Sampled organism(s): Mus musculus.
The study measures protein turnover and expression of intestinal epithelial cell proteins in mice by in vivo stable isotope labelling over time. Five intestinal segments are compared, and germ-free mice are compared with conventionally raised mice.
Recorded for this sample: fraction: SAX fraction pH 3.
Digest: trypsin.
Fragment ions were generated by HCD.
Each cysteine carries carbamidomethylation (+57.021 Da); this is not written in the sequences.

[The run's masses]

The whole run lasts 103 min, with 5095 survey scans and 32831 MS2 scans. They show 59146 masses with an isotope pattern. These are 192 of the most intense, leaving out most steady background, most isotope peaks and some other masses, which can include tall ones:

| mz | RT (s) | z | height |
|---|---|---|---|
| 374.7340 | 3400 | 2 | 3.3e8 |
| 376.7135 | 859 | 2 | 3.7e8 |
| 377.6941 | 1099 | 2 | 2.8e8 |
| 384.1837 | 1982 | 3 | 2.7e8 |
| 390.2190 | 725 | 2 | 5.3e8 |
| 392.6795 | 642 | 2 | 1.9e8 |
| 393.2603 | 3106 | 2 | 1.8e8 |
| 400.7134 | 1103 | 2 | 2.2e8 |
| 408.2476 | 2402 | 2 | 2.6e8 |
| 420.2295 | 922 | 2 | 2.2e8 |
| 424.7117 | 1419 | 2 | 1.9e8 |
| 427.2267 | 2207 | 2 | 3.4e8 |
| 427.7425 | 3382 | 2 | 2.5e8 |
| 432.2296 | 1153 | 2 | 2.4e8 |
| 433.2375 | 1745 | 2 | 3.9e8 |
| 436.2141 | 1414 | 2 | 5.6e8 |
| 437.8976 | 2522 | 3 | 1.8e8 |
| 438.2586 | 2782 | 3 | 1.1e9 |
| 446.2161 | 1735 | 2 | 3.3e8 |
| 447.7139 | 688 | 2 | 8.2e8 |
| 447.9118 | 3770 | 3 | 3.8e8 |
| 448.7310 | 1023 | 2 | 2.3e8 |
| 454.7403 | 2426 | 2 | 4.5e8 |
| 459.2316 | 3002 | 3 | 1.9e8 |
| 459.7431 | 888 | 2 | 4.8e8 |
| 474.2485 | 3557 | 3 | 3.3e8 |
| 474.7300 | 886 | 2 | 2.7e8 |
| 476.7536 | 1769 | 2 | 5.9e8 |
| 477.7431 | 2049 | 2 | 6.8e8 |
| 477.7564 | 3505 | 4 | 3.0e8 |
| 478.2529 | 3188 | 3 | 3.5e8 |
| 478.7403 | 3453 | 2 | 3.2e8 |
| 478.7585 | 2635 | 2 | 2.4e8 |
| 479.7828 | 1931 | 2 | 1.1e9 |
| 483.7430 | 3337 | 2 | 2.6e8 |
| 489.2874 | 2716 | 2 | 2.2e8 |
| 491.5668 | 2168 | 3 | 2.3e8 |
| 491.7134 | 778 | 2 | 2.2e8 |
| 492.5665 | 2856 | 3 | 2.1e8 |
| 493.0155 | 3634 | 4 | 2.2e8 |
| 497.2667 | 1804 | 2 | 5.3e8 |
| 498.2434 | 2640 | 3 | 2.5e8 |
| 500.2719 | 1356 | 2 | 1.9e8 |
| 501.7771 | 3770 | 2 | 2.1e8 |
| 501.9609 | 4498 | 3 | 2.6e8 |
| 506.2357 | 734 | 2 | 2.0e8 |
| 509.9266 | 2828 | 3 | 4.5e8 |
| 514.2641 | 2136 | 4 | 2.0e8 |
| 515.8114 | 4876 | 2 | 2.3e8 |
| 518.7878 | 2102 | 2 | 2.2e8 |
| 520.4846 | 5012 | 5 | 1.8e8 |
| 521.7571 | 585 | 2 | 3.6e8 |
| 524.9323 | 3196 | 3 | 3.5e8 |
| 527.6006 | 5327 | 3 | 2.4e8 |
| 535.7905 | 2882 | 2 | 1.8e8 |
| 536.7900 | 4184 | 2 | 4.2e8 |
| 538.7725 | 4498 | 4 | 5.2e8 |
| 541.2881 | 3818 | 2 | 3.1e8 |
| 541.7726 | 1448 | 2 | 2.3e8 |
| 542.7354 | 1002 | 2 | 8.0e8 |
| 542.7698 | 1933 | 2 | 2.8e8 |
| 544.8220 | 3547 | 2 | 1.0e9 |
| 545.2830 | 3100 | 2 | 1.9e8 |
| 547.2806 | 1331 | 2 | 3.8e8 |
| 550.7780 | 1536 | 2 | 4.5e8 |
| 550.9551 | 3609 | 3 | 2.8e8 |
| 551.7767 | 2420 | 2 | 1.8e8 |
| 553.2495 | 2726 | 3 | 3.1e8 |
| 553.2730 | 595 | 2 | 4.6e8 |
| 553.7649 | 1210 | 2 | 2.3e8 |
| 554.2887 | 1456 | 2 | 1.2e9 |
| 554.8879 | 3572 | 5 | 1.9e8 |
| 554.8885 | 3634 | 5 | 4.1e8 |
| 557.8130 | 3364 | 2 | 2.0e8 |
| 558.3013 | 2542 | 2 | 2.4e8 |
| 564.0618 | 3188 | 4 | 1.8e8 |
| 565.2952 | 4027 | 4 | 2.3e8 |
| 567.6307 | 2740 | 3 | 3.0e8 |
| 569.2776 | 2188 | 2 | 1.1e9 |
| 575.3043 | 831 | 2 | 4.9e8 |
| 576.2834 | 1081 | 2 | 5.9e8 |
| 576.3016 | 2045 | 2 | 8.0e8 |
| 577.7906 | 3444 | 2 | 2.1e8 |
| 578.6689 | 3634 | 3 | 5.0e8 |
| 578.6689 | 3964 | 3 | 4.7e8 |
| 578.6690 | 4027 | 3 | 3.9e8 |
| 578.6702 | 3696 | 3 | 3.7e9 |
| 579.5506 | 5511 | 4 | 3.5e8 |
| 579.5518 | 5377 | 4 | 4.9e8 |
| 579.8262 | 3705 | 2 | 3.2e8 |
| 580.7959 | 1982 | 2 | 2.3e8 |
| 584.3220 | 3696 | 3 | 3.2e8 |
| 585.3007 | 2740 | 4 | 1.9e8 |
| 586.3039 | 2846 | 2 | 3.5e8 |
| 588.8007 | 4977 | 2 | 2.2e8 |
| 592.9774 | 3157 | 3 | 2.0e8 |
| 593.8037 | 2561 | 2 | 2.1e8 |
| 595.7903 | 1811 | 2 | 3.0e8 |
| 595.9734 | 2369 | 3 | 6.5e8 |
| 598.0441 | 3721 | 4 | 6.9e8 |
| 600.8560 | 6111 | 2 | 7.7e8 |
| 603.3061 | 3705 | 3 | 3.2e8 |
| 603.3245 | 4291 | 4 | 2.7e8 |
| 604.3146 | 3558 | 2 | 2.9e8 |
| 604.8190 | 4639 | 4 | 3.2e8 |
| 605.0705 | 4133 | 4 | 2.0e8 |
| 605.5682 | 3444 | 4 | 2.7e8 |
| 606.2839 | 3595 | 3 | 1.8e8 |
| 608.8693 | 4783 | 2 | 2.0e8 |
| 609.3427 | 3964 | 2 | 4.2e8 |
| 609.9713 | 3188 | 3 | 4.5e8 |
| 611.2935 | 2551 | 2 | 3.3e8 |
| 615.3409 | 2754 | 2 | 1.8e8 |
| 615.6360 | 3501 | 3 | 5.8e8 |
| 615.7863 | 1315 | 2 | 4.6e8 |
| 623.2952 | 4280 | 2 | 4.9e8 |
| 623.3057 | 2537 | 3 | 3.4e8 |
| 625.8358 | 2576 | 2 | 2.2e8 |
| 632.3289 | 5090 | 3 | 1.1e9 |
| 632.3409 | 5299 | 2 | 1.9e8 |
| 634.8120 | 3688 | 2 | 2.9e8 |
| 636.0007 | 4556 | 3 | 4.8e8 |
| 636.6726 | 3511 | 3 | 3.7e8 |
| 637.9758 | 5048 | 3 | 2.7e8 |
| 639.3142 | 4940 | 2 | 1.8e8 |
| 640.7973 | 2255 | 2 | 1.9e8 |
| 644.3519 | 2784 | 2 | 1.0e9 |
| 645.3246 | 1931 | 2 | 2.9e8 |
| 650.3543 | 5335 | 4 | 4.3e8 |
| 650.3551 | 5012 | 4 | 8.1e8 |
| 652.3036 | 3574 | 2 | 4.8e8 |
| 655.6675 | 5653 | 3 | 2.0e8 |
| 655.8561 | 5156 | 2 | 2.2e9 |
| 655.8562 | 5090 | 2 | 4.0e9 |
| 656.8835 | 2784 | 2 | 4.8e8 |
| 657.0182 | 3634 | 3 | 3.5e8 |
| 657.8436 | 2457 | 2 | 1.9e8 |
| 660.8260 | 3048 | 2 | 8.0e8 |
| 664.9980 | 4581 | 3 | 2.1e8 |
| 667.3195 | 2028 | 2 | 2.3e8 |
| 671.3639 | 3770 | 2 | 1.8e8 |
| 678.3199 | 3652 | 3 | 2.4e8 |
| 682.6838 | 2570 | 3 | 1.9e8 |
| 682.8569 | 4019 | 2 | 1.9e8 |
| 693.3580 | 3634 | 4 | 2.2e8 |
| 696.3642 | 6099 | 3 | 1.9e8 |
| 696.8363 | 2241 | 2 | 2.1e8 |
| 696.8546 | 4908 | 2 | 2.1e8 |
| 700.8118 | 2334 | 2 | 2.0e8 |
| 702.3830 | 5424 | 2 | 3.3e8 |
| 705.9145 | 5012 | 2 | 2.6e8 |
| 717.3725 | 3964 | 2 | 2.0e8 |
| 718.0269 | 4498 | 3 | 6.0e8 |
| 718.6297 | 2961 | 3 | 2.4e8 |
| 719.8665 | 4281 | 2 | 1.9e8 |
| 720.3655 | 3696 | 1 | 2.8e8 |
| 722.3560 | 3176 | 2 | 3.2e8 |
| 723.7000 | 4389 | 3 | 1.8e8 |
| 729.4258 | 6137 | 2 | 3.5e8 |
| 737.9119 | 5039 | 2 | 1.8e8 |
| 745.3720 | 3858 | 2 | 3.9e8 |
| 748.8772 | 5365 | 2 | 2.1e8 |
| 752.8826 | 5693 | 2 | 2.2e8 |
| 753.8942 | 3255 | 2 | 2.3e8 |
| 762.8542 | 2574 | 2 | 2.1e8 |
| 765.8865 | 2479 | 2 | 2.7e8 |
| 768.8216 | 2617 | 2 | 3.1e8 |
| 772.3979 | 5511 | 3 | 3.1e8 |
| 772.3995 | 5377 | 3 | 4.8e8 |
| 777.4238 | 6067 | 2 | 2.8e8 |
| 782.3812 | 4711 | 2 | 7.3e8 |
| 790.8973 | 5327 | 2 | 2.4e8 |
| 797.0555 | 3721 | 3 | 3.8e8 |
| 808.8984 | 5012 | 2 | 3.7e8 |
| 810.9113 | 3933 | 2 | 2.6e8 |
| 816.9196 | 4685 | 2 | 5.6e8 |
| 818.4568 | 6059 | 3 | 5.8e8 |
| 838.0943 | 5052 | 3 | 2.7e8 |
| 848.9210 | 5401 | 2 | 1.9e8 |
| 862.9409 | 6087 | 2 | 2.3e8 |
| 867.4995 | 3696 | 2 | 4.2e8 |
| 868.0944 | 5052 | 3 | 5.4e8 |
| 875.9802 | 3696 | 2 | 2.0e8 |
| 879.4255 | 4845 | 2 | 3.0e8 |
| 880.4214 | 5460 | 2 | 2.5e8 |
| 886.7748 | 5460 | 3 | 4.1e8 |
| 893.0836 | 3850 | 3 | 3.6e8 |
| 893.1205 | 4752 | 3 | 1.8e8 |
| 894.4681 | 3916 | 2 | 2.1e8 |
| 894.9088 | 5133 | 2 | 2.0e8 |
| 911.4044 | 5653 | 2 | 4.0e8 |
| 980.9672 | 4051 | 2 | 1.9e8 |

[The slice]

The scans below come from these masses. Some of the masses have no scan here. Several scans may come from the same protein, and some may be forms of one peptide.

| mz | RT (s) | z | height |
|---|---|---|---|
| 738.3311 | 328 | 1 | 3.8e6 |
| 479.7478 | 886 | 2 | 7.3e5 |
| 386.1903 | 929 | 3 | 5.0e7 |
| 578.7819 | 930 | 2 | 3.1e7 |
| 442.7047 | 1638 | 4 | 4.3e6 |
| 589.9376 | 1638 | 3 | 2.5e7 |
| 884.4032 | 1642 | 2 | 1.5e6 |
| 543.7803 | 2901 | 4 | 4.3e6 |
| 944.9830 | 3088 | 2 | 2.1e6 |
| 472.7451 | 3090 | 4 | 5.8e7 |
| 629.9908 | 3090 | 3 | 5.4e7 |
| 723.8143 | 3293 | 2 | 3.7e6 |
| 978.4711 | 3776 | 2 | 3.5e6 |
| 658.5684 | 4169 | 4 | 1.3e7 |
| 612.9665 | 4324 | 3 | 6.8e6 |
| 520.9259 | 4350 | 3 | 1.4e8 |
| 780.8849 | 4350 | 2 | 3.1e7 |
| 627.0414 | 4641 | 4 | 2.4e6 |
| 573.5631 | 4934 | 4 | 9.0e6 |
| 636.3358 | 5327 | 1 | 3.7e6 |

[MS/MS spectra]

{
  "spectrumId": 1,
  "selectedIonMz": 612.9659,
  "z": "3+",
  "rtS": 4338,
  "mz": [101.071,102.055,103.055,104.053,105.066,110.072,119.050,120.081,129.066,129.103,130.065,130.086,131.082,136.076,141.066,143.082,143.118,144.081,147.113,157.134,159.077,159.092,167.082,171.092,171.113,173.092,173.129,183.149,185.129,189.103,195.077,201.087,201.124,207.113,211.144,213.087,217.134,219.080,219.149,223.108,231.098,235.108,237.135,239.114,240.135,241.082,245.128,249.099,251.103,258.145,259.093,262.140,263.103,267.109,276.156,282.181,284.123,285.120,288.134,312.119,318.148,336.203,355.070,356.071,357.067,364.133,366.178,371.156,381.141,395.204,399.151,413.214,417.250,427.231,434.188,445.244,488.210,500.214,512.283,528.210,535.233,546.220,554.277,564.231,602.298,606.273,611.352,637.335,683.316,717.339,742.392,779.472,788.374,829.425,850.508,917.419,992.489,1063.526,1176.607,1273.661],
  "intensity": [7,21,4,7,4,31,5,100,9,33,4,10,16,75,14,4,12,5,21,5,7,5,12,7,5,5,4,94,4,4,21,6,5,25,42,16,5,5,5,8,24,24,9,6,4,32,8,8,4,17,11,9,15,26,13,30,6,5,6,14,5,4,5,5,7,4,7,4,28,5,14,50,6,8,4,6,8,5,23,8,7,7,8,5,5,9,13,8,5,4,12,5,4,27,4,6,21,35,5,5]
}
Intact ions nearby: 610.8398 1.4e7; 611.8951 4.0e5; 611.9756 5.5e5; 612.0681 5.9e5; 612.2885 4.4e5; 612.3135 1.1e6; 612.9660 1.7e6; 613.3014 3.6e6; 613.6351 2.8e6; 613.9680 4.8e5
First choice: EEASFPIAYSMVVHEK, very strong, 99%
Protein: Beta-1,3-galactosyl-O-glycosyl-glycoprotein beta-1,6-N-acetylglucosaminyltransferase 3 (Gcnt3, Q5JCT0)
What each peak is:
120.081 → F immonium
183.149 → int(PI-CO)
136.076 → Y immonium
413.214 → y3+
211.144 → int(PI)
1063.526 → y9+
129.103 → y1-H2O+
241.082 → b2-H2O+
110.072 → H immonium
282.181 → int(PIA)
829.425 → y7+
267.109 → int(HE)
207.113 → y3++
231.098 → a2+
235.108 → int(SF)
512.283 → y4+
147.113 → y1+
992.489 → y8+
102.055 → a1+
258.145 → y2-H2O+
131.082 → int(AS-CO)
141.066 → int(AS-H2O)
312.119 → b3-H2O+
399.151 → b4-H2O+
276.156 → y2+
611.352 → y5+
742.392 → y6+
259.093 → b2+
130.086 → y1-NH3+
237.135 → int(VH)
637.335 → y11++
249.099 → int(HE-H2O)
245.128 → int(FP)
223.108 → int(YS-CO)
546.220 → b5-H2O+
366.178 → int(VHE)
159.077 → int(AS)
104.053 → M immonium
201.087 → int(EA)
445.244 → int(SFPI)
239.114 → int(HE-CO)
564.231 → b5+
1176.607 → y10+
395.204 → y3-H2O+
318.148 → int(SMV)
217.134 → int(FP-CO)
157.134 → int(IA-CO)
219.080 → int(SM)
173.092 → int(EA-CO)
1273.661 → y11+
336.203 → int(VVH)
251.103 → int(YS)
185.129 → int(IA)

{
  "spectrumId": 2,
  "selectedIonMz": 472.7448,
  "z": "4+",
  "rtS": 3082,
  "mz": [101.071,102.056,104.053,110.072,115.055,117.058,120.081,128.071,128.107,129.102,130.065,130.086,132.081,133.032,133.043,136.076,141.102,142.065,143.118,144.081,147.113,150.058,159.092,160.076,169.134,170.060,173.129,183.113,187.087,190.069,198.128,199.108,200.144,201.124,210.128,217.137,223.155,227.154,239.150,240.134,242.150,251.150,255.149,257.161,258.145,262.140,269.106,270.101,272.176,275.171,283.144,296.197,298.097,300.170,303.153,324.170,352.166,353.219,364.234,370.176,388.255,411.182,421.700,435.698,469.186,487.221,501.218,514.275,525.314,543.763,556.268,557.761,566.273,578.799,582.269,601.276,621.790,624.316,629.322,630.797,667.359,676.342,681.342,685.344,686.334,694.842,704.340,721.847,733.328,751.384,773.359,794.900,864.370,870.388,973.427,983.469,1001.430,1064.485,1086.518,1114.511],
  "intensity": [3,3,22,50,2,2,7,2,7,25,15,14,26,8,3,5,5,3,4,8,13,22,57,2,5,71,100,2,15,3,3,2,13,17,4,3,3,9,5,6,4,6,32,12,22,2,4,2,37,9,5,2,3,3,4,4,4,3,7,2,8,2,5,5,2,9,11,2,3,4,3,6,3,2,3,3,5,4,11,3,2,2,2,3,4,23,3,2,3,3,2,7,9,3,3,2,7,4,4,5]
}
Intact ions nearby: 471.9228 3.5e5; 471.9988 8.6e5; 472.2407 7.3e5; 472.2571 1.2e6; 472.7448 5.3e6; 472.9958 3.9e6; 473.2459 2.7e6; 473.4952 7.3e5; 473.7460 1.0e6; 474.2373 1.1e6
First choice: WISIMTERSVCHLQK, very strong, 99%
Protein: Annexin A2 (Anxa2, P07356)
What each peak is:
159.092 → W immonium
110.072 → H immonium
272.176 → a2+
129.102 → y1-H2O+
694.842 → y11++
104.053 → M immonium
258.145 → y2-NH3+
130.086 → y1-NH3+
147.113 → y1+
257.161 → y2-H2O+
629.322 → y10++
275.171 → y2+
388.255 → y3+
794.900 → y13++
686.334 → y11-NH3++
685.344 → y5+
525.314 → y4+
751.384 → y12++
102.056 → E immonium
300.170 → b2+
133.043 → C(cam) immonium
101.071 → Q immonium
262.140 → y6+++
578.799 → y9++
514.275 → y8++
411.182 → int(CHL)

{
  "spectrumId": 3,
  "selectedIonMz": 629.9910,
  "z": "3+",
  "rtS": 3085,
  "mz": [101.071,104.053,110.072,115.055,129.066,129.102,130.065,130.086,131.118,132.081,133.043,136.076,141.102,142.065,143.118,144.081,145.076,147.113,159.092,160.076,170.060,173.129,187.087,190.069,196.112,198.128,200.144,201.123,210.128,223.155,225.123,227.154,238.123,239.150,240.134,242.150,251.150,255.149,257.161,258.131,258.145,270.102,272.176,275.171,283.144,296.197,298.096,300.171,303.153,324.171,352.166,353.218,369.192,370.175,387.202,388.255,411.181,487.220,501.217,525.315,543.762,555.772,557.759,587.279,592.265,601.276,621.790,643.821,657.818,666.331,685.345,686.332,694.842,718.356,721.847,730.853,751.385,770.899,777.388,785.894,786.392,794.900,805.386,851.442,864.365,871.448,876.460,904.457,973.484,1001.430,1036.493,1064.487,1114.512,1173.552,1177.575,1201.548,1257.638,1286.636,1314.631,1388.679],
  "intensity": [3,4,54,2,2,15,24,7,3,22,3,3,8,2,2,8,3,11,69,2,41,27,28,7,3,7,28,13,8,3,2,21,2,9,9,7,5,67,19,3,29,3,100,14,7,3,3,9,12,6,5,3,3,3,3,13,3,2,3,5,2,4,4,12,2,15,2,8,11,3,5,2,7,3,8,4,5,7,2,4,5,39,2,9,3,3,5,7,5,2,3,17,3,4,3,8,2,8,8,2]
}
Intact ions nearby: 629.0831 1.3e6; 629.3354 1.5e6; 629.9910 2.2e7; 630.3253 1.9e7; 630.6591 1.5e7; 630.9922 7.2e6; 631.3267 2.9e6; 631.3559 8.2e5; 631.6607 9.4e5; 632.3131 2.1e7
Same neutral mass as scan 2, at another charge and at about the same time. Shared peaks include that scan's y1+, y2+, y3+, y4+, y5+, y11++, y12++ and y13++.
First choice: WISIMTERSVCHLQK, very strong, 99%
Protein: Annexin A2 (Anxa2, P07356)
What each peak is:
272.176 → a2+
159.092 → W immonium
110.072 → H immonium
794.900 → y13++
258.145 → y2-NH3+
257.161 → y2-H2O+
129.102 → y1-H2O+
275.171 → y2+
388.255 → y3+
147.113 → y1+
851.442 → y14++
300.171 → b2+
694.842 → y11++
130.086 → y1-NH3+
786.392 → y13-NH3++
685.345 → y5+
525.315 → y4+
751.385 → y12++
104.053 → M immonium
785.894 → y13-H2O++
411.181 → int(CHL)
387.202 → b3+
133.043 → C(cam) immonium
101.071 → Q immonium
369.192 → b3-H2O+
871.448 → y7+
1388.679 → y11+
1257.638 → y10+
686.332 → y11-NH3++

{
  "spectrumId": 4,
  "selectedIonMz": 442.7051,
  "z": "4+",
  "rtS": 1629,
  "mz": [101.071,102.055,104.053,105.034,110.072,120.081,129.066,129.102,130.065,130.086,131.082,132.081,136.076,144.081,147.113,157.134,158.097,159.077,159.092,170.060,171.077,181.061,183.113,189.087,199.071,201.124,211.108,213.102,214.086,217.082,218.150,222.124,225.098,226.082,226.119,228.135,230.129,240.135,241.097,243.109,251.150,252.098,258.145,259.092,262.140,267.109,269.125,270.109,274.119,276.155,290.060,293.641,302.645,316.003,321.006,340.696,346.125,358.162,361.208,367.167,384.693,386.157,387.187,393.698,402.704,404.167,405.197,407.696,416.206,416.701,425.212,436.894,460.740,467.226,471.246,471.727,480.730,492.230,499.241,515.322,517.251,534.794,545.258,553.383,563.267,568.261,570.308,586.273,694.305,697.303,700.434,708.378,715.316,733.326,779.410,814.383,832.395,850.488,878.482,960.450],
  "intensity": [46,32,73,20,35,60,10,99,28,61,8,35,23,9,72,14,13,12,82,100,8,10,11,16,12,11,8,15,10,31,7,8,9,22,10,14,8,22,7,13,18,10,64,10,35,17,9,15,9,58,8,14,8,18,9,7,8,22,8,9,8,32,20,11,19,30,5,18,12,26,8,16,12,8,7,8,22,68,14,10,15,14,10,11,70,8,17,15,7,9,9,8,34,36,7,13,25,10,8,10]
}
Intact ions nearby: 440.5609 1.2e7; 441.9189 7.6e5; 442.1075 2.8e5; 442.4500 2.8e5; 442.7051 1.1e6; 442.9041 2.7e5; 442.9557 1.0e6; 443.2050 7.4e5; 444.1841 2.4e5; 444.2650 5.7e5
First choice: EHHLSEVQNMASEEK, very strong, 99%
Protein: Isocitrate dehydrogenase [NAD] subunit, mitochondrial (Idh3b, Q91VA7)
What each peak is:
129.102 → y1-H2O+
104.053 → M immonium
147.113 → y1+
563.267 → y5+
492.230 → y4+
258.145 → y2-H2O+
130.086 → y1-NH3+
276.155 → y2+
101.071 → Q immonium
733.326 → b6+
110.072 → H immonium
715.316 → b6-H2O+
102.055 → a1+
386.157 → b3-H2O+
217.082 → int(SE)
404.167 → b3+
416.701 → b7++
832.395 → b7+
358.162 → b6-H2O++
480.730 → b8++
387.187 → y3-H2O+
251.150 → int(HL)
407.696 → b7-H2O++
267.109 → b2+
189.087 → int(SE-CO)
517.251 → b4+
586.273 → b5-H2O+
293.641 → b5-H2O++
228.135 → int(VQ)
499.241 → b4-H2O+
243.109 → int(QN)
814.383 → b7-H2O+
159.077 → int(AS)
199.071 → int(SE-H2O)
201.124 → int(LS)
183.113 → int(LS-H2O)
545.258 → y5-H2O+
960.450 → b8+
259.092 → int(EE)
367.167 → b6++
471.727 → b8-H2O++
467.226 → int(HLSE)
131.082 → int(AS-CO)
302.645 → b5++
346.125 → int(SEE)
694.305 → y6+
405.197 → y3+

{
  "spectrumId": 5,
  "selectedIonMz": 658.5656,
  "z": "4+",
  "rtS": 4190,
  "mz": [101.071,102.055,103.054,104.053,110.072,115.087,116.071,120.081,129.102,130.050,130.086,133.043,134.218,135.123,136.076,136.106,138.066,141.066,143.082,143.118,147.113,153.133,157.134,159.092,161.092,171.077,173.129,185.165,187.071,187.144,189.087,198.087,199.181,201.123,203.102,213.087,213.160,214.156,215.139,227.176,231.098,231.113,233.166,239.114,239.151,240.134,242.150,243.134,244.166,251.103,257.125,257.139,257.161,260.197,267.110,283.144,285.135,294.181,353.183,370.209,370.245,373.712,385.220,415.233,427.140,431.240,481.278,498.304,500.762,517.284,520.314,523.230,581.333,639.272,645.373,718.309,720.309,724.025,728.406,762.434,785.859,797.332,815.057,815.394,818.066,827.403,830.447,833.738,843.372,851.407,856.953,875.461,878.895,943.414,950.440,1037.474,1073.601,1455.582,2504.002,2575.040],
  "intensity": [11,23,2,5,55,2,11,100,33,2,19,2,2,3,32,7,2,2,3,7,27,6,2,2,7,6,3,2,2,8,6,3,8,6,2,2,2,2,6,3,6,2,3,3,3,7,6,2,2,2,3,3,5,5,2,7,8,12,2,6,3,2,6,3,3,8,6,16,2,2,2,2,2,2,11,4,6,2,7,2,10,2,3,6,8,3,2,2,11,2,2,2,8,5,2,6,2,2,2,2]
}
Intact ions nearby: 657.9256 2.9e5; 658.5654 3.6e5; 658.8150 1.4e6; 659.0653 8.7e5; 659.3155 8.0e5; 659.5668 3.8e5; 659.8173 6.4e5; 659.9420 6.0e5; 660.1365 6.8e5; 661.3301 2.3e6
First choice: KQQLFTEADYLRMTADCEHFK, very strong, 99%
Protein: Beta-1,3-galactosyl-O-glycosyl-glycoprotein beta-1,6-N-acetylglucosaminyltransferase 3 (Gcnt3, Q5JCT0)
What each peak is:
120.081 → b2-H2O++
110.072 → H immonium
129.102 → y1-H2O+
136.076 → Y immonium
147.113 → y1+
102.055 → E immonium
130.086 → y1-NH3+
498.304 → b4+
294.181 → y2+
843.372 → y13++
101.071 → Q immonium
645.373 → b5+
785.859 → y12++
431.240 → y3+
878.895 → y14++
285.135 → int(HF)
728.406 → b6-H2O+
240.134 → b2-NH3+
720.309 → y5+
242.150 → int(QL)
231.098 → int(TE)
385.220 → b3+
370.209 → int(QQL)
481.278 → b4-NH3+
257.161 → b2+
104.053 → M immonium
943.414 → y15++
427.140 → int(CEH)
257.139 → int(HF-CO)
257.125 → int(QQ)
239.151 → b2-H2O+
239.114 → int(EH-CO)
875.461 → b7+
213.087 → int(TE-H2O)
267.110 → int(EH)
203.102 → int(TE-CO)
639.272 → y10-NH3++
373.712 → b6++
214.156 → int(QL-CO)
133.043 → C(cam) immonium
187.071 → int(AD)

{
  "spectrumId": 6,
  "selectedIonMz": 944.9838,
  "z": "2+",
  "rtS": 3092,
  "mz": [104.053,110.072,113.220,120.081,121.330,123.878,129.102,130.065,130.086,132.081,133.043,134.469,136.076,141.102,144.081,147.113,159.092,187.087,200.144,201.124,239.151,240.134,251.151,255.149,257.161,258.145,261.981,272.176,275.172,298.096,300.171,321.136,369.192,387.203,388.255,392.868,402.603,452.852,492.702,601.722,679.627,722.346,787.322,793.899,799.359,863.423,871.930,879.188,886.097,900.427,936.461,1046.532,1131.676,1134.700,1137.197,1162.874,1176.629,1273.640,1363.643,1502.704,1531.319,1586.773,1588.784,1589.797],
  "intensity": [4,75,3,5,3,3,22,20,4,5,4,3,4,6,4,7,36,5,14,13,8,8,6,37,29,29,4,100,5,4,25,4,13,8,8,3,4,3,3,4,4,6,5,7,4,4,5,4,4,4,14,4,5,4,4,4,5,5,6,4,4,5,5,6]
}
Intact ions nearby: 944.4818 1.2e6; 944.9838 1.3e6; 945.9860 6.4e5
First choice: WISIMTERSVCHLQK at M+1, strong, 90%
Protein: Annexin A2 (Anxa2, P07356)
What each peak is:
272.176 → a2+
110.072 → H immonium
159.092 → W immonium
258.145 → y2-NH3+
257.161 → y2-H2O+
300.171 → b2+
129.102 → y1-H2O+
201.124 → int(IS)
369.192 → b3-H2O+
387.203 → b3+
388.255 → y3+
147.113 → y1+
1589.797 → y13+ M+1
1363.643 → b11+
251.151 → int(HL)
275.172 → y2+
1588.784 → y13+
298.096 → int(CH)
133.043 → C(cam) immonium
130.086 → y1-NH3+
104.053 → M immonium

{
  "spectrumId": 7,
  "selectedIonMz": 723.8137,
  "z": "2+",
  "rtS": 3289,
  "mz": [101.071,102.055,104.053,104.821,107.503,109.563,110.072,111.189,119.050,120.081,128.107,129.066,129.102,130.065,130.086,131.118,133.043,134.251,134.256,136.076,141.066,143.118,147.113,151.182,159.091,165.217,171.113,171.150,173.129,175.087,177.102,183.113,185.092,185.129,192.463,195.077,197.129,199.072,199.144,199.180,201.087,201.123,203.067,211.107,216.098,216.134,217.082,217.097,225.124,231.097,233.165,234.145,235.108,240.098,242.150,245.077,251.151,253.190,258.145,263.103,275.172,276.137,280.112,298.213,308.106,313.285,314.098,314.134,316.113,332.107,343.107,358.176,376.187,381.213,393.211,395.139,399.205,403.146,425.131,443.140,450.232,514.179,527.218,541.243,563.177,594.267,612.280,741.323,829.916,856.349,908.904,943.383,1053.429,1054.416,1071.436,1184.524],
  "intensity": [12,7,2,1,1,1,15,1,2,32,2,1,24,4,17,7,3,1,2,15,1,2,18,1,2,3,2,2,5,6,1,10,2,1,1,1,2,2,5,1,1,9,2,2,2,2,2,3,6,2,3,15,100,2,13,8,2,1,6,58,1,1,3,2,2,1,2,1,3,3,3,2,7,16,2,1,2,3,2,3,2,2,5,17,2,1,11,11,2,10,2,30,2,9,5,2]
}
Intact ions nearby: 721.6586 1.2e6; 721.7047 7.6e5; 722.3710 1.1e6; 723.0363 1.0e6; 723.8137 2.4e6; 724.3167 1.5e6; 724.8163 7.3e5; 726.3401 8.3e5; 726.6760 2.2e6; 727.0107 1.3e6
First choice: DFLQSDEACFSK, very strong, 99%
Protein: E3 ubiquitin-protein ligase ZNF598 (Znf598, Q80YR4)
What each peak is:
235.108 → a2+
263.103 → b2+
120.081 → F immonium
943.383 → y8+
129.102 → y1-H2O+
147.113 → y1+
541.243 → y4+
130.086 → y1-NH3+
381.213 → y3+
234.145 → y2+
242.150 → int(LQ)
101.071 → Q immonium
612.280 → y5+
741.323 → y6+
856.349 → y7+
1054.416 → y9-NH3+
245.077 → int(DE)
102.055 → E immonium
376.187 → b3+
1071.436 → y9+
527.218 → y9-H2O++
332.107 → int(SDE)
133.043 → C(cam) immonium
280.112 → int(CF-CO)
316.113 → int(DEA)
403.146 → int(SDEA)
1184.524 → y10+
216.134 → y2-H2O+
308.106 → int(CF)
217.082 → int(DE-CO)
1053.429 → y9-H2O+
203.067 → int(SD)
358.176 → b3-H2O+
216.098 → int(QS)
314.098 → int(SDE-H2O)
395.139 → int(CFS)
594.267 → y5-H2O+
201.087 → int(EA)

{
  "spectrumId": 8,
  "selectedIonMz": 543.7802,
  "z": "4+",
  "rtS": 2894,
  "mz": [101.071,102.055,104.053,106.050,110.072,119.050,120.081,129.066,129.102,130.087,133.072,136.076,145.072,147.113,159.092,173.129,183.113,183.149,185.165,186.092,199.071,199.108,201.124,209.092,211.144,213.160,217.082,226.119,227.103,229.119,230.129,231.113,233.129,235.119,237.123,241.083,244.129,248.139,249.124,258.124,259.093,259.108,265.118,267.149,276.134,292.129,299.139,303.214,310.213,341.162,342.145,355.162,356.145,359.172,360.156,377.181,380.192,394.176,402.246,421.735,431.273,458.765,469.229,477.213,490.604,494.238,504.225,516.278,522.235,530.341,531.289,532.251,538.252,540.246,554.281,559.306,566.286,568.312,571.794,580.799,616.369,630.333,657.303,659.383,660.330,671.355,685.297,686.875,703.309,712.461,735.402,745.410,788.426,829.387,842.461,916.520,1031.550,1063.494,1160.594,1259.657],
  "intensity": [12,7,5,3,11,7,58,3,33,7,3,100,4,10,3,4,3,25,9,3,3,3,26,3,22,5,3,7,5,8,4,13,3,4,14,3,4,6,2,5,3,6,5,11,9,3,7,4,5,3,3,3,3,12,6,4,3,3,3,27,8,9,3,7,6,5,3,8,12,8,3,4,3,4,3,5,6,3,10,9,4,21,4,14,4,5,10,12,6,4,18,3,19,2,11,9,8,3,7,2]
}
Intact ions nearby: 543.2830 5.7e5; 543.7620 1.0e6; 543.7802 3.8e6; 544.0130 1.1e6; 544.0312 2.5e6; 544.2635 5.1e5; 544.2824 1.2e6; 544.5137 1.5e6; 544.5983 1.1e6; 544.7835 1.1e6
First choice: QFTYYPLVEDKEEVQRK, very strong, 99%
Protein: Nuclear factor NF-kappa-B p100 subunit (Nfkb2, Q9WTK5)
What each peak is:
136.076 → Y immonium
120.081 → F immonium
129.102 → y1-H2O+
201.124 → int(VE-CO)
183.149 → int(PL-CO)
211.144 → int(PL)
630.333 → y10++
788.426 → y6+
735.402 → y12++
237.123 → int(TY-CO)
659.383 → y5+
231.113 → int(FT-H2O)
686.875 → y11++
522.235 → b4-H2O+
101.071 → a1+
359.172 → b3-H2O+
147.113 → y1+
685.297 → b5-H2O+
571.794 → y9-H2O++
185.165 → int(LV-CO)
916.520 → y7+
276.134 → b2+
580.799 → y9++
458.765 → y7++
229.119 → int(VE)
431.273 → y3+
516.278 → y8++
1031.550 → y8+
530.341 → y4+
102.055 → E immonium
1160.594 → y9+
130.087 → y1-NH3+
360.156 → b3-NH3+
490.604 → y12+++
259.108 → b2-NH3+
703.309 → b5+
248.139 → a2+
310.213 → int(PLV)
265.118 → int(TY)
213.160 → int(LV)
258.124 → b2-H2O+
244.129 → int(DK)
377.181 → b3+
303.214 → y2+
540.246 → b4+
241.083 → int(EE-H2O)
259.093 → int(EE)
554.281 → int(PLVED)
249.124 → int(FT)
1259.657 → y10+

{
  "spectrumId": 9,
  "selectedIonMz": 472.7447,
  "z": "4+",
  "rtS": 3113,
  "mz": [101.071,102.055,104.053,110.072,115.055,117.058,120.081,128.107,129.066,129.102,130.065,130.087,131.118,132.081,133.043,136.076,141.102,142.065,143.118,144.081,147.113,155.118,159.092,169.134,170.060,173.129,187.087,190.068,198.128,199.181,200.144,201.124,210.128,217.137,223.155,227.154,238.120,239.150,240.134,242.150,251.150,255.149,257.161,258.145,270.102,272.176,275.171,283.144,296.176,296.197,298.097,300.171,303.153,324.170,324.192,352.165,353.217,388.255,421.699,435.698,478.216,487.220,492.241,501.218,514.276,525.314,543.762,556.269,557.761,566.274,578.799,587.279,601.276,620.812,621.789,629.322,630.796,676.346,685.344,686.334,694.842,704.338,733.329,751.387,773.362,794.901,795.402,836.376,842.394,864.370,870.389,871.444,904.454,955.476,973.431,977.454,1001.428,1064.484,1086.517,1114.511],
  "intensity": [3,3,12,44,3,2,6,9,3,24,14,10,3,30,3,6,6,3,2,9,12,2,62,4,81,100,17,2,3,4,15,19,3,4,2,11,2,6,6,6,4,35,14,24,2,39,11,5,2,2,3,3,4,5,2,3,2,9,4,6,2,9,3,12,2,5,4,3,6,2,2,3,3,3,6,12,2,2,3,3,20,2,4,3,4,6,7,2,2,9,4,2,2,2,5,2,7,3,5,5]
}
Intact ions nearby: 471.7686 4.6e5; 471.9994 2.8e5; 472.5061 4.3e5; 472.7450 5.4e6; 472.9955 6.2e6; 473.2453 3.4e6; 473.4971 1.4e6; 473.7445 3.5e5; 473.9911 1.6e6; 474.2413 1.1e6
Same precursor as scan 2. Recurring here: scan 2's y4+, y5+, y8++, y9++, y10++, y11++, y12++ and y13++.
First choice: WISIMTERSVCHLQK, very strong, 99%
Protein: Annexin A2 (Anxa2, P07356)
What each peak is:
159.092 → W immonium
110.072 → H immonium
272.176 → a2+
258.145 → y2-NH3+
129.102 → y1-H2O+
694.842 → y11++
257.161 → y2-H2O+
147.113 → y1+
629.322 → y10++
104.053 → M immonium
275.171 → y2+
130.087 → y1-NH3+
388.255 → y3+
795.402 → y13++ M+1
794.901 → y13++
525.314 → y4+
685.344 → y5+
133.043 → C(cam) immonium
300.171 → b2+
751.387 → y12++
686.334 → y11-NH3++
101.071 → Q immonium
102.055 → E immonium
620.812 → y10-NH3++
871.444 → y7+
578.799 → y9++
514.276 → y8++

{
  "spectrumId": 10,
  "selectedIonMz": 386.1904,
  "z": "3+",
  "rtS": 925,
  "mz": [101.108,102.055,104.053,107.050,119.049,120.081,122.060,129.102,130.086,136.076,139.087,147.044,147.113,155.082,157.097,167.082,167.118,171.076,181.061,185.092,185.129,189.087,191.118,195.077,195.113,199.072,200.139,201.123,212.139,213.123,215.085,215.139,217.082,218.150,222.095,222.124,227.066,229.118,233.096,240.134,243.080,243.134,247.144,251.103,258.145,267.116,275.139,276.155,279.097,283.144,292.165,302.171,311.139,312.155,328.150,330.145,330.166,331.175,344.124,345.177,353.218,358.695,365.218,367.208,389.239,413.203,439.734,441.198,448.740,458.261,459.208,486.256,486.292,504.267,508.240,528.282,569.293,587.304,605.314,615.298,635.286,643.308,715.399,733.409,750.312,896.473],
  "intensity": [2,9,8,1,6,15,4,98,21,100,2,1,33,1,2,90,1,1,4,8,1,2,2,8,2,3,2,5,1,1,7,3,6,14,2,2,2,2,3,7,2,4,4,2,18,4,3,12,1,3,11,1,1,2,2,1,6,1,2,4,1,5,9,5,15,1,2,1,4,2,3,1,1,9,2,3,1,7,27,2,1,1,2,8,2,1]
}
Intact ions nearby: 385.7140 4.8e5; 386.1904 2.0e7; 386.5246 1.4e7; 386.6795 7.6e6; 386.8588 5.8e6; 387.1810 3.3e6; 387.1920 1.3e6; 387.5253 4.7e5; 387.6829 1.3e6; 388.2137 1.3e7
First choice: EMYKTDLEK, very strong, 99%
Protein: Annexin A2 (Anxa2, P07356)
What each peak is:
136.076 → Y immonium
129.102 → y1-H2O+
147.113 → y1+
605.314 → y5+
130.086 → y1-NH3+
258.145 → y2-H2O+
389.239 → y3+
276.155 → y2+
292.165 → int(YK)
504.267 → y4+
102.055 → a1+
104.053 → M immonium
733.409 → y6+
587.304 → y5-H2O+
217.082 → int(TD)
330.166 → int(TDL)
201.123 → int(DL-CO)
358.695 → y6-NH3++
367.208 → y6++
243.134 → int(LE)
448.740 → y7++
345.177 → int(KTD)
233.096 → a2+
199.072 → int(TD-H2O)
459.208 → int(TDLE)
215.139 → int(LE-CO)
229.118 → int(DL)
508.240 → int(YKTD)
243.080 → b2-H2O+
439.734 → y7-H2O++
715.399 → y6-H2O+
312.155 → int(TDL-H2O)
189.087 → int(TD-CO)
101.108 → K immonium
458.261 → int(KTDL)
750.312 → b6-H2O+
486.256 → y4-H2O+
635.286 → b5-H2O+
896.473 → y7+

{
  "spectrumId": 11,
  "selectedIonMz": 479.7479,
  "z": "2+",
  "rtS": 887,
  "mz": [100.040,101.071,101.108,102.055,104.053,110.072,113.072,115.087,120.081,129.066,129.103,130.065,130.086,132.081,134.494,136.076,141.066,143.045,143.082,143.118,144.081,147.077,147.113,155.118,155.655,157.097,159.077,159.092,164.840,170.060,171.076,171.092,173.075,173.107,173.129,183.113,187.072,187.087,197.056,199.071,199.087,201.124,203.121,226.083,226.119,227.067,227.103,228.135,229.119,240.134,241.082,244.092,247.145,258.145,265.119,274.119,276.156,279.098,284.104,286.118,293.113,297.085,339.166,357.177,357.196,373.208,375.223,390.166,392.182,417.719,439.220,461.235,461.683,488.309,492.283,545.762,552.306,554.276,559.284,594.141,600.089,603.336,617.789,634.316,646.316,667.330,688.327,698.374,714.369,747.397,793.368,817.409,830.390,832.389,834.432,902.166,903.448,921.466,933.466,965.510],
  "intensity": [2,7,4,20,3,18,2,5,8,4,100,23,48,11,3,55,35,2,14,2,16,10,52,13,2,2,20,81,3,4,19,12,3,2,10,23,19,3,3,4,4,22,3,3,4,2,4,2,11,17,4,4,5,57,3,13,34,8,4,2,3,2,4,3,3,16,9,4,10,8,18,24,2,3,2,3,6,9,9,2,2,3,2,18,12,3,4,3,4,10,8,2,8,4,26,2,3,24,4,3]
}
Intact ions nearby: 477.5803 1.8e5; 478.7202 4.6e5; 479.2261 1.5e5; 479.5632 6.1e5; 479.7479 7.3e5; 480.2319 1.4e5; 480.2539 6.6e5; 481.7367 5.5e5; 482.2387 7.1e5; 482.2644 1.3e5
First choice: KYDIYEK, weak, 50%; alternatively KYDLYEK, weak, 50%
Protein: Interleukin-13 receptor subunit alpha-1 (Il13ra1, O09030) (or a close relative)
What each peak is, taking the likeliest candidate:
129.103 → y1-H2O+
258.145 → y2-H2O+
136.076 → Y immonium
147.113 → y1+
130.086 → y1-NH3+
276.156 → y2+
102.055 → E immonium
439.220 → y3+
392.182 → int(YDI)
830.390 → y6+
552.306 → y4+
101.108 → a1+
390.166 → b3-NH3+
667.330 → y5+

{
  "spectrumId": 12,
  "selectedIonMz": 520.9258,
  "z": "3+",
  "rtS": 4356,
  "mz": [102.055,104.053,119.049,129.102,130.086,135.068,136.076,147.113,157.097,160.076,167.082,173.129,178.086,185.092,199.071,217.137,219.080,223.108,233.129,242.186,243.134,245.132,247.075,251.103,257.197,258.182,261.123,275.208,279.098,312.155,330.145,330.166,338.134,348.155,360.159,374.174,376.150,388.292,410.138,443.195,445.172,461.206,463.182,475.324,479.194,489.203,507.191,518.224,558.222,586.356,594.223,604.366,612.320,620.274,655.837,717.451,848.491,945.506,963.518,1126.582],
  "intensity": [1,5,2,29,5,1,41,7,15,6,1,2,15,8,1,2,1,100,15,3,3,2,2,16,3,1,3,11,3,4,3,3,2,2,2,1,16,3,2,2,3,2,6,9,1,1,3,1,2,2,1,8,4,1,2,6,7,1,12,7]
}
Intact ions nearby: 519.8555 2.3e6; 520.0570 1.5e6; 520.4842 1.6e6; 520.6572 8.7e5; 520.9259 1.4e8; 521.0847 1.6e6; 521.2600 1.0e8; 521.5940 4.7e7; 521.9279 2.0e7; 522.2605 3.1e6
First choice: SYSPYDMLESIKK, very strong, 99%
Protein: Annexin A2 (Anxa2, P07356)
What each peak is:
223.108 → a2+
136.076 → Y immonium
129.102 → y1-H2O+
251.103 → b2+
376.150 → int(PYD)
233.129 → int(PY-CO)
157.097 → int(SP-CO)
963.518 → y8+
275.208 → y2+
475.324 → y4+
185.092 → int(SP)
604.366 → y5+
1126.582 → y9+
147.113 → y1+
848.491 → y7+
717.451 → y6+
463.182 → int(SPYD)
130.086 → y1-NH3+
104.053 → M immonium
612.320 → y10++
312.155 → int(LES-H2O)
257.197 → y2-H2O+
330.145 → int(YSP-H2O)
261.123 → int(PY)
279.098 → int(YD)
330.166 → int(LES)
243.134 → int(LE)
242.186 → int(IK)
507.191 → int(PYDM)
388.292 → y3+
348.155 → int(YSP)
586.356 → y5-H2O+
247.075 → int(DM)
360.159 → int(DML)
410.138 → int(YDM)
461.206 → int(MLES)
338.134 → b3+
217.137 → int(ML-CO)
245.132 → int(ML)
655.837 → y11++
102.055 → E immonium
219.080 → int(DM-CO)
167.082 → int(SP-H2O)
620.274 → int(PYDML)
489.203 → int(DMLE)
258.182 → y2-NH3+
374.174 → int(MLE)
945.506 → y8-H2O+

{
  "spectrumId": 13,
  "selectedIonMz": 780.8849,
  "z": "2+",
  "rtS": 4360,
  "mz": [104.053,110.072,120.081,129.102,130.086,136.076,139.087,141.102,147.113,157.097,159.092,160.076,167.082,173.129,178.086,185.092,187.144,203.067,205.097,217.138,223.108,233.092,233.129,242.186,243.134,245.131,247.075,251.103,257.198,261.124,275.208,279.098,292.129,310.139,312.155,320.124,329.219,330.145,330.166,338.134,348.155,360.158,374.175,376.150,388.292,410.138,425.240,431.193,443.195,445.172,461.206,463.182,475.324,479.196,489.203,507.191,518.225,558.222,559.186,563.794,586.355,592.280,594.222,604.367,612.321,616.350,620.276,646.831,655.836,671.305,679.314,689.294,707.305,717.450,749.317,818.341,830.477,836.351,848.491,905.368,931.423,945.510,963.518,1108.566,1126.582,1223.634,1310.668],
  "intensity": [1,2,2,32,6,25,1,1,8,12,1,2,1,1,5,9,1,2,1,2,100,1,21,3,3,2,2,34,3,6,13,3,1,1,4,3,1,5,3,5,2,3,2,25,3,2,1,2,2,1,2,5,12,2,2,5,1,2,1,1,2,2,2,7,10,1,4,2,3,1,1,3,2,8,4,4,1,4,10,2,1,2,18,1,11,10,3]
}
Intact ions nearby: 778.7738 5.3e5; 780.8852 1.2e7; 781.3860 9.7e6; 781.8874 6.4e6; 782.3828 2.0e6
The same neutral mass as scan 12, in a different charge state and at about the same time. Shared peaks include scan 12's y4+, y5+, y6+, y7+, y8+, y9+, y10++ and y11++.
First choice: SYSPYDMLESIKK, very strong, 99%
Protein: Annexin A2 (Anxa2, P07356)
What each peak is:
223.108 → a2+
251.103 → b2+
129.102 → y1-H2O+
136.076 → Y immonium
376.150 → int(PYD)
233.129 → int(PY-CO)
963.518 → y8+
275.208 → y2+
475.324 → y4+
157.097 → int(SP-CO)
1126.582 → y9+
848.491 → y7+
1223.634 → y10+
612.321 → y10++
185.092 → int(SP)
147.113 → y1+
717.450 → y6+
604.367 → y5+
261.124 → int(PY)
130.086 → y1-NH3+
338.134 → b3+
463.182 → int(SPYD)
507.191 → int(PYDM)
330.145 → int(YSP-H2O)
620.276 → int(PYDML)
749.317 → int(PYDMLE)
312.155 → int(LES-H2O)
1310.668 → y11+
257.198 → y2-H2O+
330.166 → int(LES)
279.098 → int(YD)
388.292 → y3+
243.134 → int(LE)
242.186 → int(IK)
655.836 → y11++
320.124 → b3-H2O+
360.158 → int(DML)
247.075 → int(DM)
245.131 → int(ML)
348.155 → int(YSP)
410.138 → int(YDM)
374.175 → int(MLE)
461.206 → int(MLES)
646.831 → y11-H2O++
217.138 → int(ML-CO)
586.355 → y5-H2O+
489.203 → int(DMLE)
945.510 → y8-H2O+
104.053 → M immonium
1108.566 → y9-H2O+
563.794 → y9++
830.477 → y7-H2O+
167.082 → int(SP-H2O)
233.092 → b2-H2O+
310.139 → a3+
329.219 → int(SIK)

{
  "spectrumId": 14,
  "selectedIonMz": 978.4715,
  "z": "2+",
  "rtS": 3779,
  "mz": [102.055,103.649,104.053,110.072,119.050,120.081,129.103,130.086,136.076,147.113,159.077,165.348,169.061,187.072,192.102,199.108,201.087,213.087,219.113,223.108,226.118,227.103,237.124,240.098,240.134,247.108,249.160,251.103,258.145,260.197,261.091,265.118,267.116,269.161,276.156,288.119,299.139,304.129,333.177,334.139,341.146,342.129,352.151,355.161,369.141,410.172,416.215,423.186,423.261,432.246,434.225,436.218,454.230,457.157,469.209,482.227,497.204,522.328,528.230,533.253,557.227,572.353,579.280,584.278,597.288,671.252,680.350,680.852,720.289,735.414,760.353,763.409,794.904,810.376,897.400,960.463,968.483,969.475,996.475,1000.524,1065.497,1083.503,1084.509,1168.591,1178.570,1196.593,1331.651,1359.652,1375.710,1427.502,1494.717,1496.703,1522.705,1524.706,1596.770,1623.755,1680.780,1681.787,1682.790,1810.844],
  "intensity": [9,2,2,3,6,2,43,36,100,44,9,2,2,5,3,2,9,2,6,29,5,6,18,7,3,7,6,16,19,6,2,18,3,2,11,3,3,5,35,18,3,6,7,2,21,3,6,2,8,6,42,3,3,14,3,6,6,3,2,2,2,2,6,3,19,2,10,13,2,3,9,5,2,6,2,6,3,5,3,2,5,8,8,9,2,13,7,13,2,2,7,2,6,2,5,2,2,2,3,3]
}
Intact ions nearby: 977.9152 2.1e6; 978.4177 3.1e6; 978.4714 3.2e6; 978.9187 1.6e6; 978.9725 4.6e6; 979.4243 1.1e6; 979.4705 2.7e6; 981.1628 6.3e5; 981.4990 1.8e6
First choice: [-17.0265]-QGAEIDGRSVSLYYTGEK, very strong, 99%
Protein: Nucleolin (Ncl, P09405)
What each peak is:
136.076 → Y immonium
147.113 → y1+
129.103 → y1-H2O+
434.225 → y4+
130.086 → y1-NH3+
333.177 → y3+
369.141 → b4+
258.145 → y2-H2O+
597.288 → y5+
265.118 → int(YT)
237.124 → int(YT-CO)
1359.652 → b13+
1196.593 → b12+
680.852 → y12++ M+1
276.156 → y2+
680.350 → y12++
760.353 → y6+
102.055 → E immonium
159.077 → int(TG)
201.087 → int(AE)
1168.591 → a12+
1084.509 → b11+ M+1
1083.503 → b11+
1494.717 → a14+
1331.651 → a13+
240.098 → b3+
247.108 → int(YT-H2O)
960.463 → y8+
1522.705 → b14+
482.227 → b5+
579.280 → y5-H2O+
416.215 → y4-H2O+
810.376 → b8+
1065.497 → b11-H2O+
969.475 → precursor-H2O++
187.072 → int(GE)
968.483 → a10+
288.119 → int(TGE)
1682.790 → b16+ M+2
341.146 → a4+
454.230 → a5+
996.475 → b10+
1681.787 → b16+ M+1
1623.755 → b15+
1178.570 → b12-H2O+
1680.780 → b16+
533.253 → b11-H2O++
169.061 → b2+
897.400 → b9+

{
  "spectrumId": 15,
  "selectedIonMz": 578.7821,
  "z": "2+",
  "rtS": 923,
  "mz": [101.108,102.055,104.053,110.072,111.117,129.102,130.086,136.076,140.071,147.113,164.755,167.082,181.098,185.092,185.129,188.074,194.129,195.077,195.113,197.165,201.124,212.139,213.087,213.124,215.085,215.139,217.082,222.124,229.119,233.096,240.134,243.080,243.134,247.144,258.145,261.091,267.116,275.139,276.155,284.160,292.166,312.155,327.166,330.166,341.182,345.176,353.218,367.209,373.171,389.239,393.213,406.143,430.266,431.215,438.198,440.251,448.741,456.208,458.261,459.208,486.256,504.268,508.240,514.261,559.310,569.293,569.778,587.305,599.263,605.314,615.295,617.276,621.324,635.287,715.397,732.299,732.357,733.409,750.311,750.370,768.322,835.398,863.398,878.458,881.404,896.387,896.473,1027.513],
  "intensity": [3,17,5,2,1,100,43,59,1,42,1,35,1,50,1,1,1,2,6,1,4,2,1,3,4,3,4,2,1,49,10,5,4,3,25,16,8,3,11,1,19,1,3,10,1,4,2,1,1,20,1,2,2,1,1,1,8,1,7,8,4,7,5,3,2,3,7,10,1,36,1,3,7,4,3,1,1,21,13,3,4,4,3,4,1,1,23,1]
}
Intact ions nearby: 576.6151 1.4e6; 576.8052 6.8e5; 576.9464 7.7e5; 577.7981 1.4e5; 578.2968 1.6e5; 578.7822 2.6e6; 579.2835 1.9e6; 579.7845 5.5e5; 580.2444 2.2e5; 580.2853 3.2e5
The same neutral mass as scan 10, in a different charge state and at about the same time. The peaks in common include scan 10's y2+, y3+, y4+, y5+, y6+, y6++, y7+ and y7++.
First choice: EMYKTDLEK, very strong, 99%
Protein: Annexin A2 (Anxa2, P07356)
What each peak is:
129.102 → y1-H2O+
136.076 → Y immonium
233.096 → a2+
130.086 → y1-NH3+
147.113 → y1+
605.314 → y5+
258.145 → y2-H2O+
896.473 → y7+
733.409 → y6+
389.239 → y3+
292.166 → int(YK)
102.055 → a1+
261.091 → b2+
750.311 → b6-H2O+
276.155 → y2+
330.166 → int(TDL)
587.305 → y5-H2O+
448.741 → y7++
459.208 → int(TDLE)
504.268 → y4+
569.778 → precursor-H2O++
458.261 → int(KTDL)
243.080 → b2-H2O+
508.240 → int(YKTD)
104.053 → M immonium
243.134 → int(LE)
345.176 → int(KTD)
635.287 → b5-H2O+
878.458 → y7-H2O+
201.124 → int(DL-CO)
217.082 → int(TD)
486.256 → y4-H2O+
768.322 → b6+
514.261 → y8++
715.397 → y6-H2O+
863.398 → b7-H2O+
215.139 → int(LE-CO)
327.166 → int(KTD-H2O)
101.108 → K immonium
406.143 → b3-H2O+
229.119 → int(DL)
881.404 → b7+
312.155 → int(TDL-H2O)
367.209 → y6++
1027.513 → y8+
393.213 → int(YKT)

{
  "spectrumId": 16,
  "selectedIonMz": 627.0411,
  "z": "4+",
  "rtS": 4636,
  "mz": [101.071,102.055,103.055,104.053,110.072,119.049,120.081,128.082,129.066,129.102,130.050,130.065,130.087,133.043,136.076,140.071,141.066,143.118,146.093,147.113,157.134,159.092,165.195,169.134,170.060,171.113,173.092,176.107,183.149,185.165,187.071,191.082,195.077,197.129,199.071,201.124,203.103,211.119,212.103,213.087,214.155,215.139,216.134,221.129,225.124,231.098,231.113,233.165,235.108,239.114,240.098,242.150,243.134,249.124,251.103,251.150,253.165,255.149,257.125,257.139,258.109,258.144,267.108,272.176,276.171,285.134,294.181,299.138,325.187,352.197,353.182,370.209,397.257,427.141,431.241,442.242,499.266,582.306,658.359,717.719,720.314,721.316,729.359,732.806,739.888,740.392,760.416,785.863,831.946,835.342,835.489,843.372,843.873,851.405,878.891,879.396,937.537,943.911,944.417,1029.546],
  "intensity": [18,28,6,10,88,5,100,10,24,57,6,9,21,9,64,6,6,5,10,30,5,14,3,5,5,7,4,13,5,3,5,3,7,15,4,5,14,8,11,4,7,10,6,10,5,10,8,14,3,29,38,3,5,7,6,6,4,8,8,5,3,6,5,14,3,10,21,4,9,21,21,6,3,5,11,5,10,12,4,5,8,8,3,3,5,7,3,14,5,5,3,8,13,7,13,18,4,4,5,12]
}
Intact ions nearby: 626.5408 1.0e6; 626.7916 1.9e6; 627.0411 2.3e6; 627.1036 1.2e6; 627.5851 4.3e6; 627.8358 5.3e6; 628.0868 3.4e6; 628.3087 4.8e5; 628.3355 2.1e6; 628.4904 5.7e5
First choice: QQLFTEADYLRMTADCEHFK at M+2, very strong, 99%
Protein: Beta-1,3-galactosyl-O-glycosyl-glycoprotein beta-1,6-N-acetylglucosaminyltransferase 3 (Gcnt3, Q5JCT0)
What each peak is:
120.081 → F immonium
110.072 → H immonium
136.076 → Y immonium
129.102 → y1-H2O+
240.098 → b2-NH3+
147.113 → y1+
239.114 → b2-H2O+
102.055 → E immonium
130.087 → y1-NH3+
352.197 → b3-H2O+
353.182 → b3-NH3+
294.181 → y2+
879.396 → y14++ M+1
101.071 → a1+
203.103 → int(TE-CO)
785.863 → y12++
878.891 → y14++
843.873 → y13++ M+1
431.241 → y3+
499.266 → b4-H2O+
231.098 → int(TE)
221.129 → int(FT-CO)
285.134 → int(HF)
104.053 → M immonium
133.043 → C(cam) immonium
257.125 → b2+
721.316 → y5+ M+1
843.372 → y13++
231.113 → int(FT-H2O)
720.314 → y5+
249.124 → int(FT)
214.155 → int(QL-CO)
370.209 → b3+
427.141 → int(CEH)
187.071 → int(AD)
835.342 → y6+
257.139 → int(HF-CO)
267.108 → int(EH)
173.092 → int(TA)
213.087 → int(TE-H2O)
242.150 → int(QL)
276.171 → y2-H2O+
729.359 → b6-H2O+

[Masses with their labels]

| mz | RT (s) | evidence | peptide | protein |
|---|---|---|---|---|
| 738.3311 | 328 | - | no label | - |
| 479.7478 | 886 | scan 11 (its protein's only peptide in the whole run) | KYDIYEK (I or L uncertain) | Il13ra1 (or a close relative) (rests on one peptide) |
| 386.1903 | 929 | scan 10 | EMYKTDLEK | Anxa2 |
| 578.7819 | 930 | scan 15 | EMYKTDLEK | Anxa2 |
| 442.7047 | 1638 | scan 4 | EHHLSEVQNMASEEK | Idh3b |
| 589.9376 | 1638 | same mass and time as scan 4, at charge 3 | EHHLSEVQNMASEEK | Idh3b |
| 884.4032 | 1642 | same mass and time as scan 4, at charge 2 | EHHLSEVQNMASEEK | Idh3b |
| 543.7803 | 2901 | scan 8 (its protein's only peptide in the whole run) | QFTYYPLVEDKEEVQRK | Nfkb2 (rests on one peptide) |
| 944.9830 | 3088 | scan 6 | WISIMTERSVCHLQK at M+1 | Anxa2 |
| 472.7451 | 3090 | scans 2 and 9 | WISIMTERSVCHLQK | Anxa2 |
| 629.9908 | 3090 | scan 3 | WISIMTERSVCHLQK | Anxa2 |
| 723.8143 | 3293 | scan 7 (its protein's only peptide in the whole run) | DFLQSDEACFSK | Znf598 (rests on one peptide) |
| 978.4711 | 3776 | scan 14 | [-17.0265]-QGAEIDGRSVSLYYTGEK | Ncl |
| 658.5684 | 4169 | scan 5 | KQQLFTEADYLRMTADCEHFK | Gcnt3 |
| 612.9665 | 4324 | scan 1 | EEASFPIAYSMVVHEK | Gcnt3 |
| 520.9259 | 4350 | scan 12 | SYSPYDMLESIKK | Anxa2 |
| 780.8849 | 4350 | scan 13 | SYSPYDMLESIKK | Anxa2 |
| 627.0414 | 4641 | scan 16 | QQLFTEADYLRMTADCEHFK at M+2 | Gcnt3 |
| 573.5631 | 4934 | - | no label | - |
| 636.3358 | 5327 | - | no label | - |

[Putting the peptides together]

- Scans 1, 5 and 16: 3 peptides of Beta-1,3-galactosyl-O-glycosyl-glycoprotein beta-1,6-N-acetylglucosaminyltransferase 3 (Gcnt3, Q5JCT0). These scans cover residues 94-114 and 127-142 of its 437 residues.
- Scans 2, 3, 6, 9, 10, 12, 13 and 15: 3 peptides of Annexin A2 (Anxa2, P07356). These scans cover residues 149-157, 213-227 and 234-246 of its 339 residues.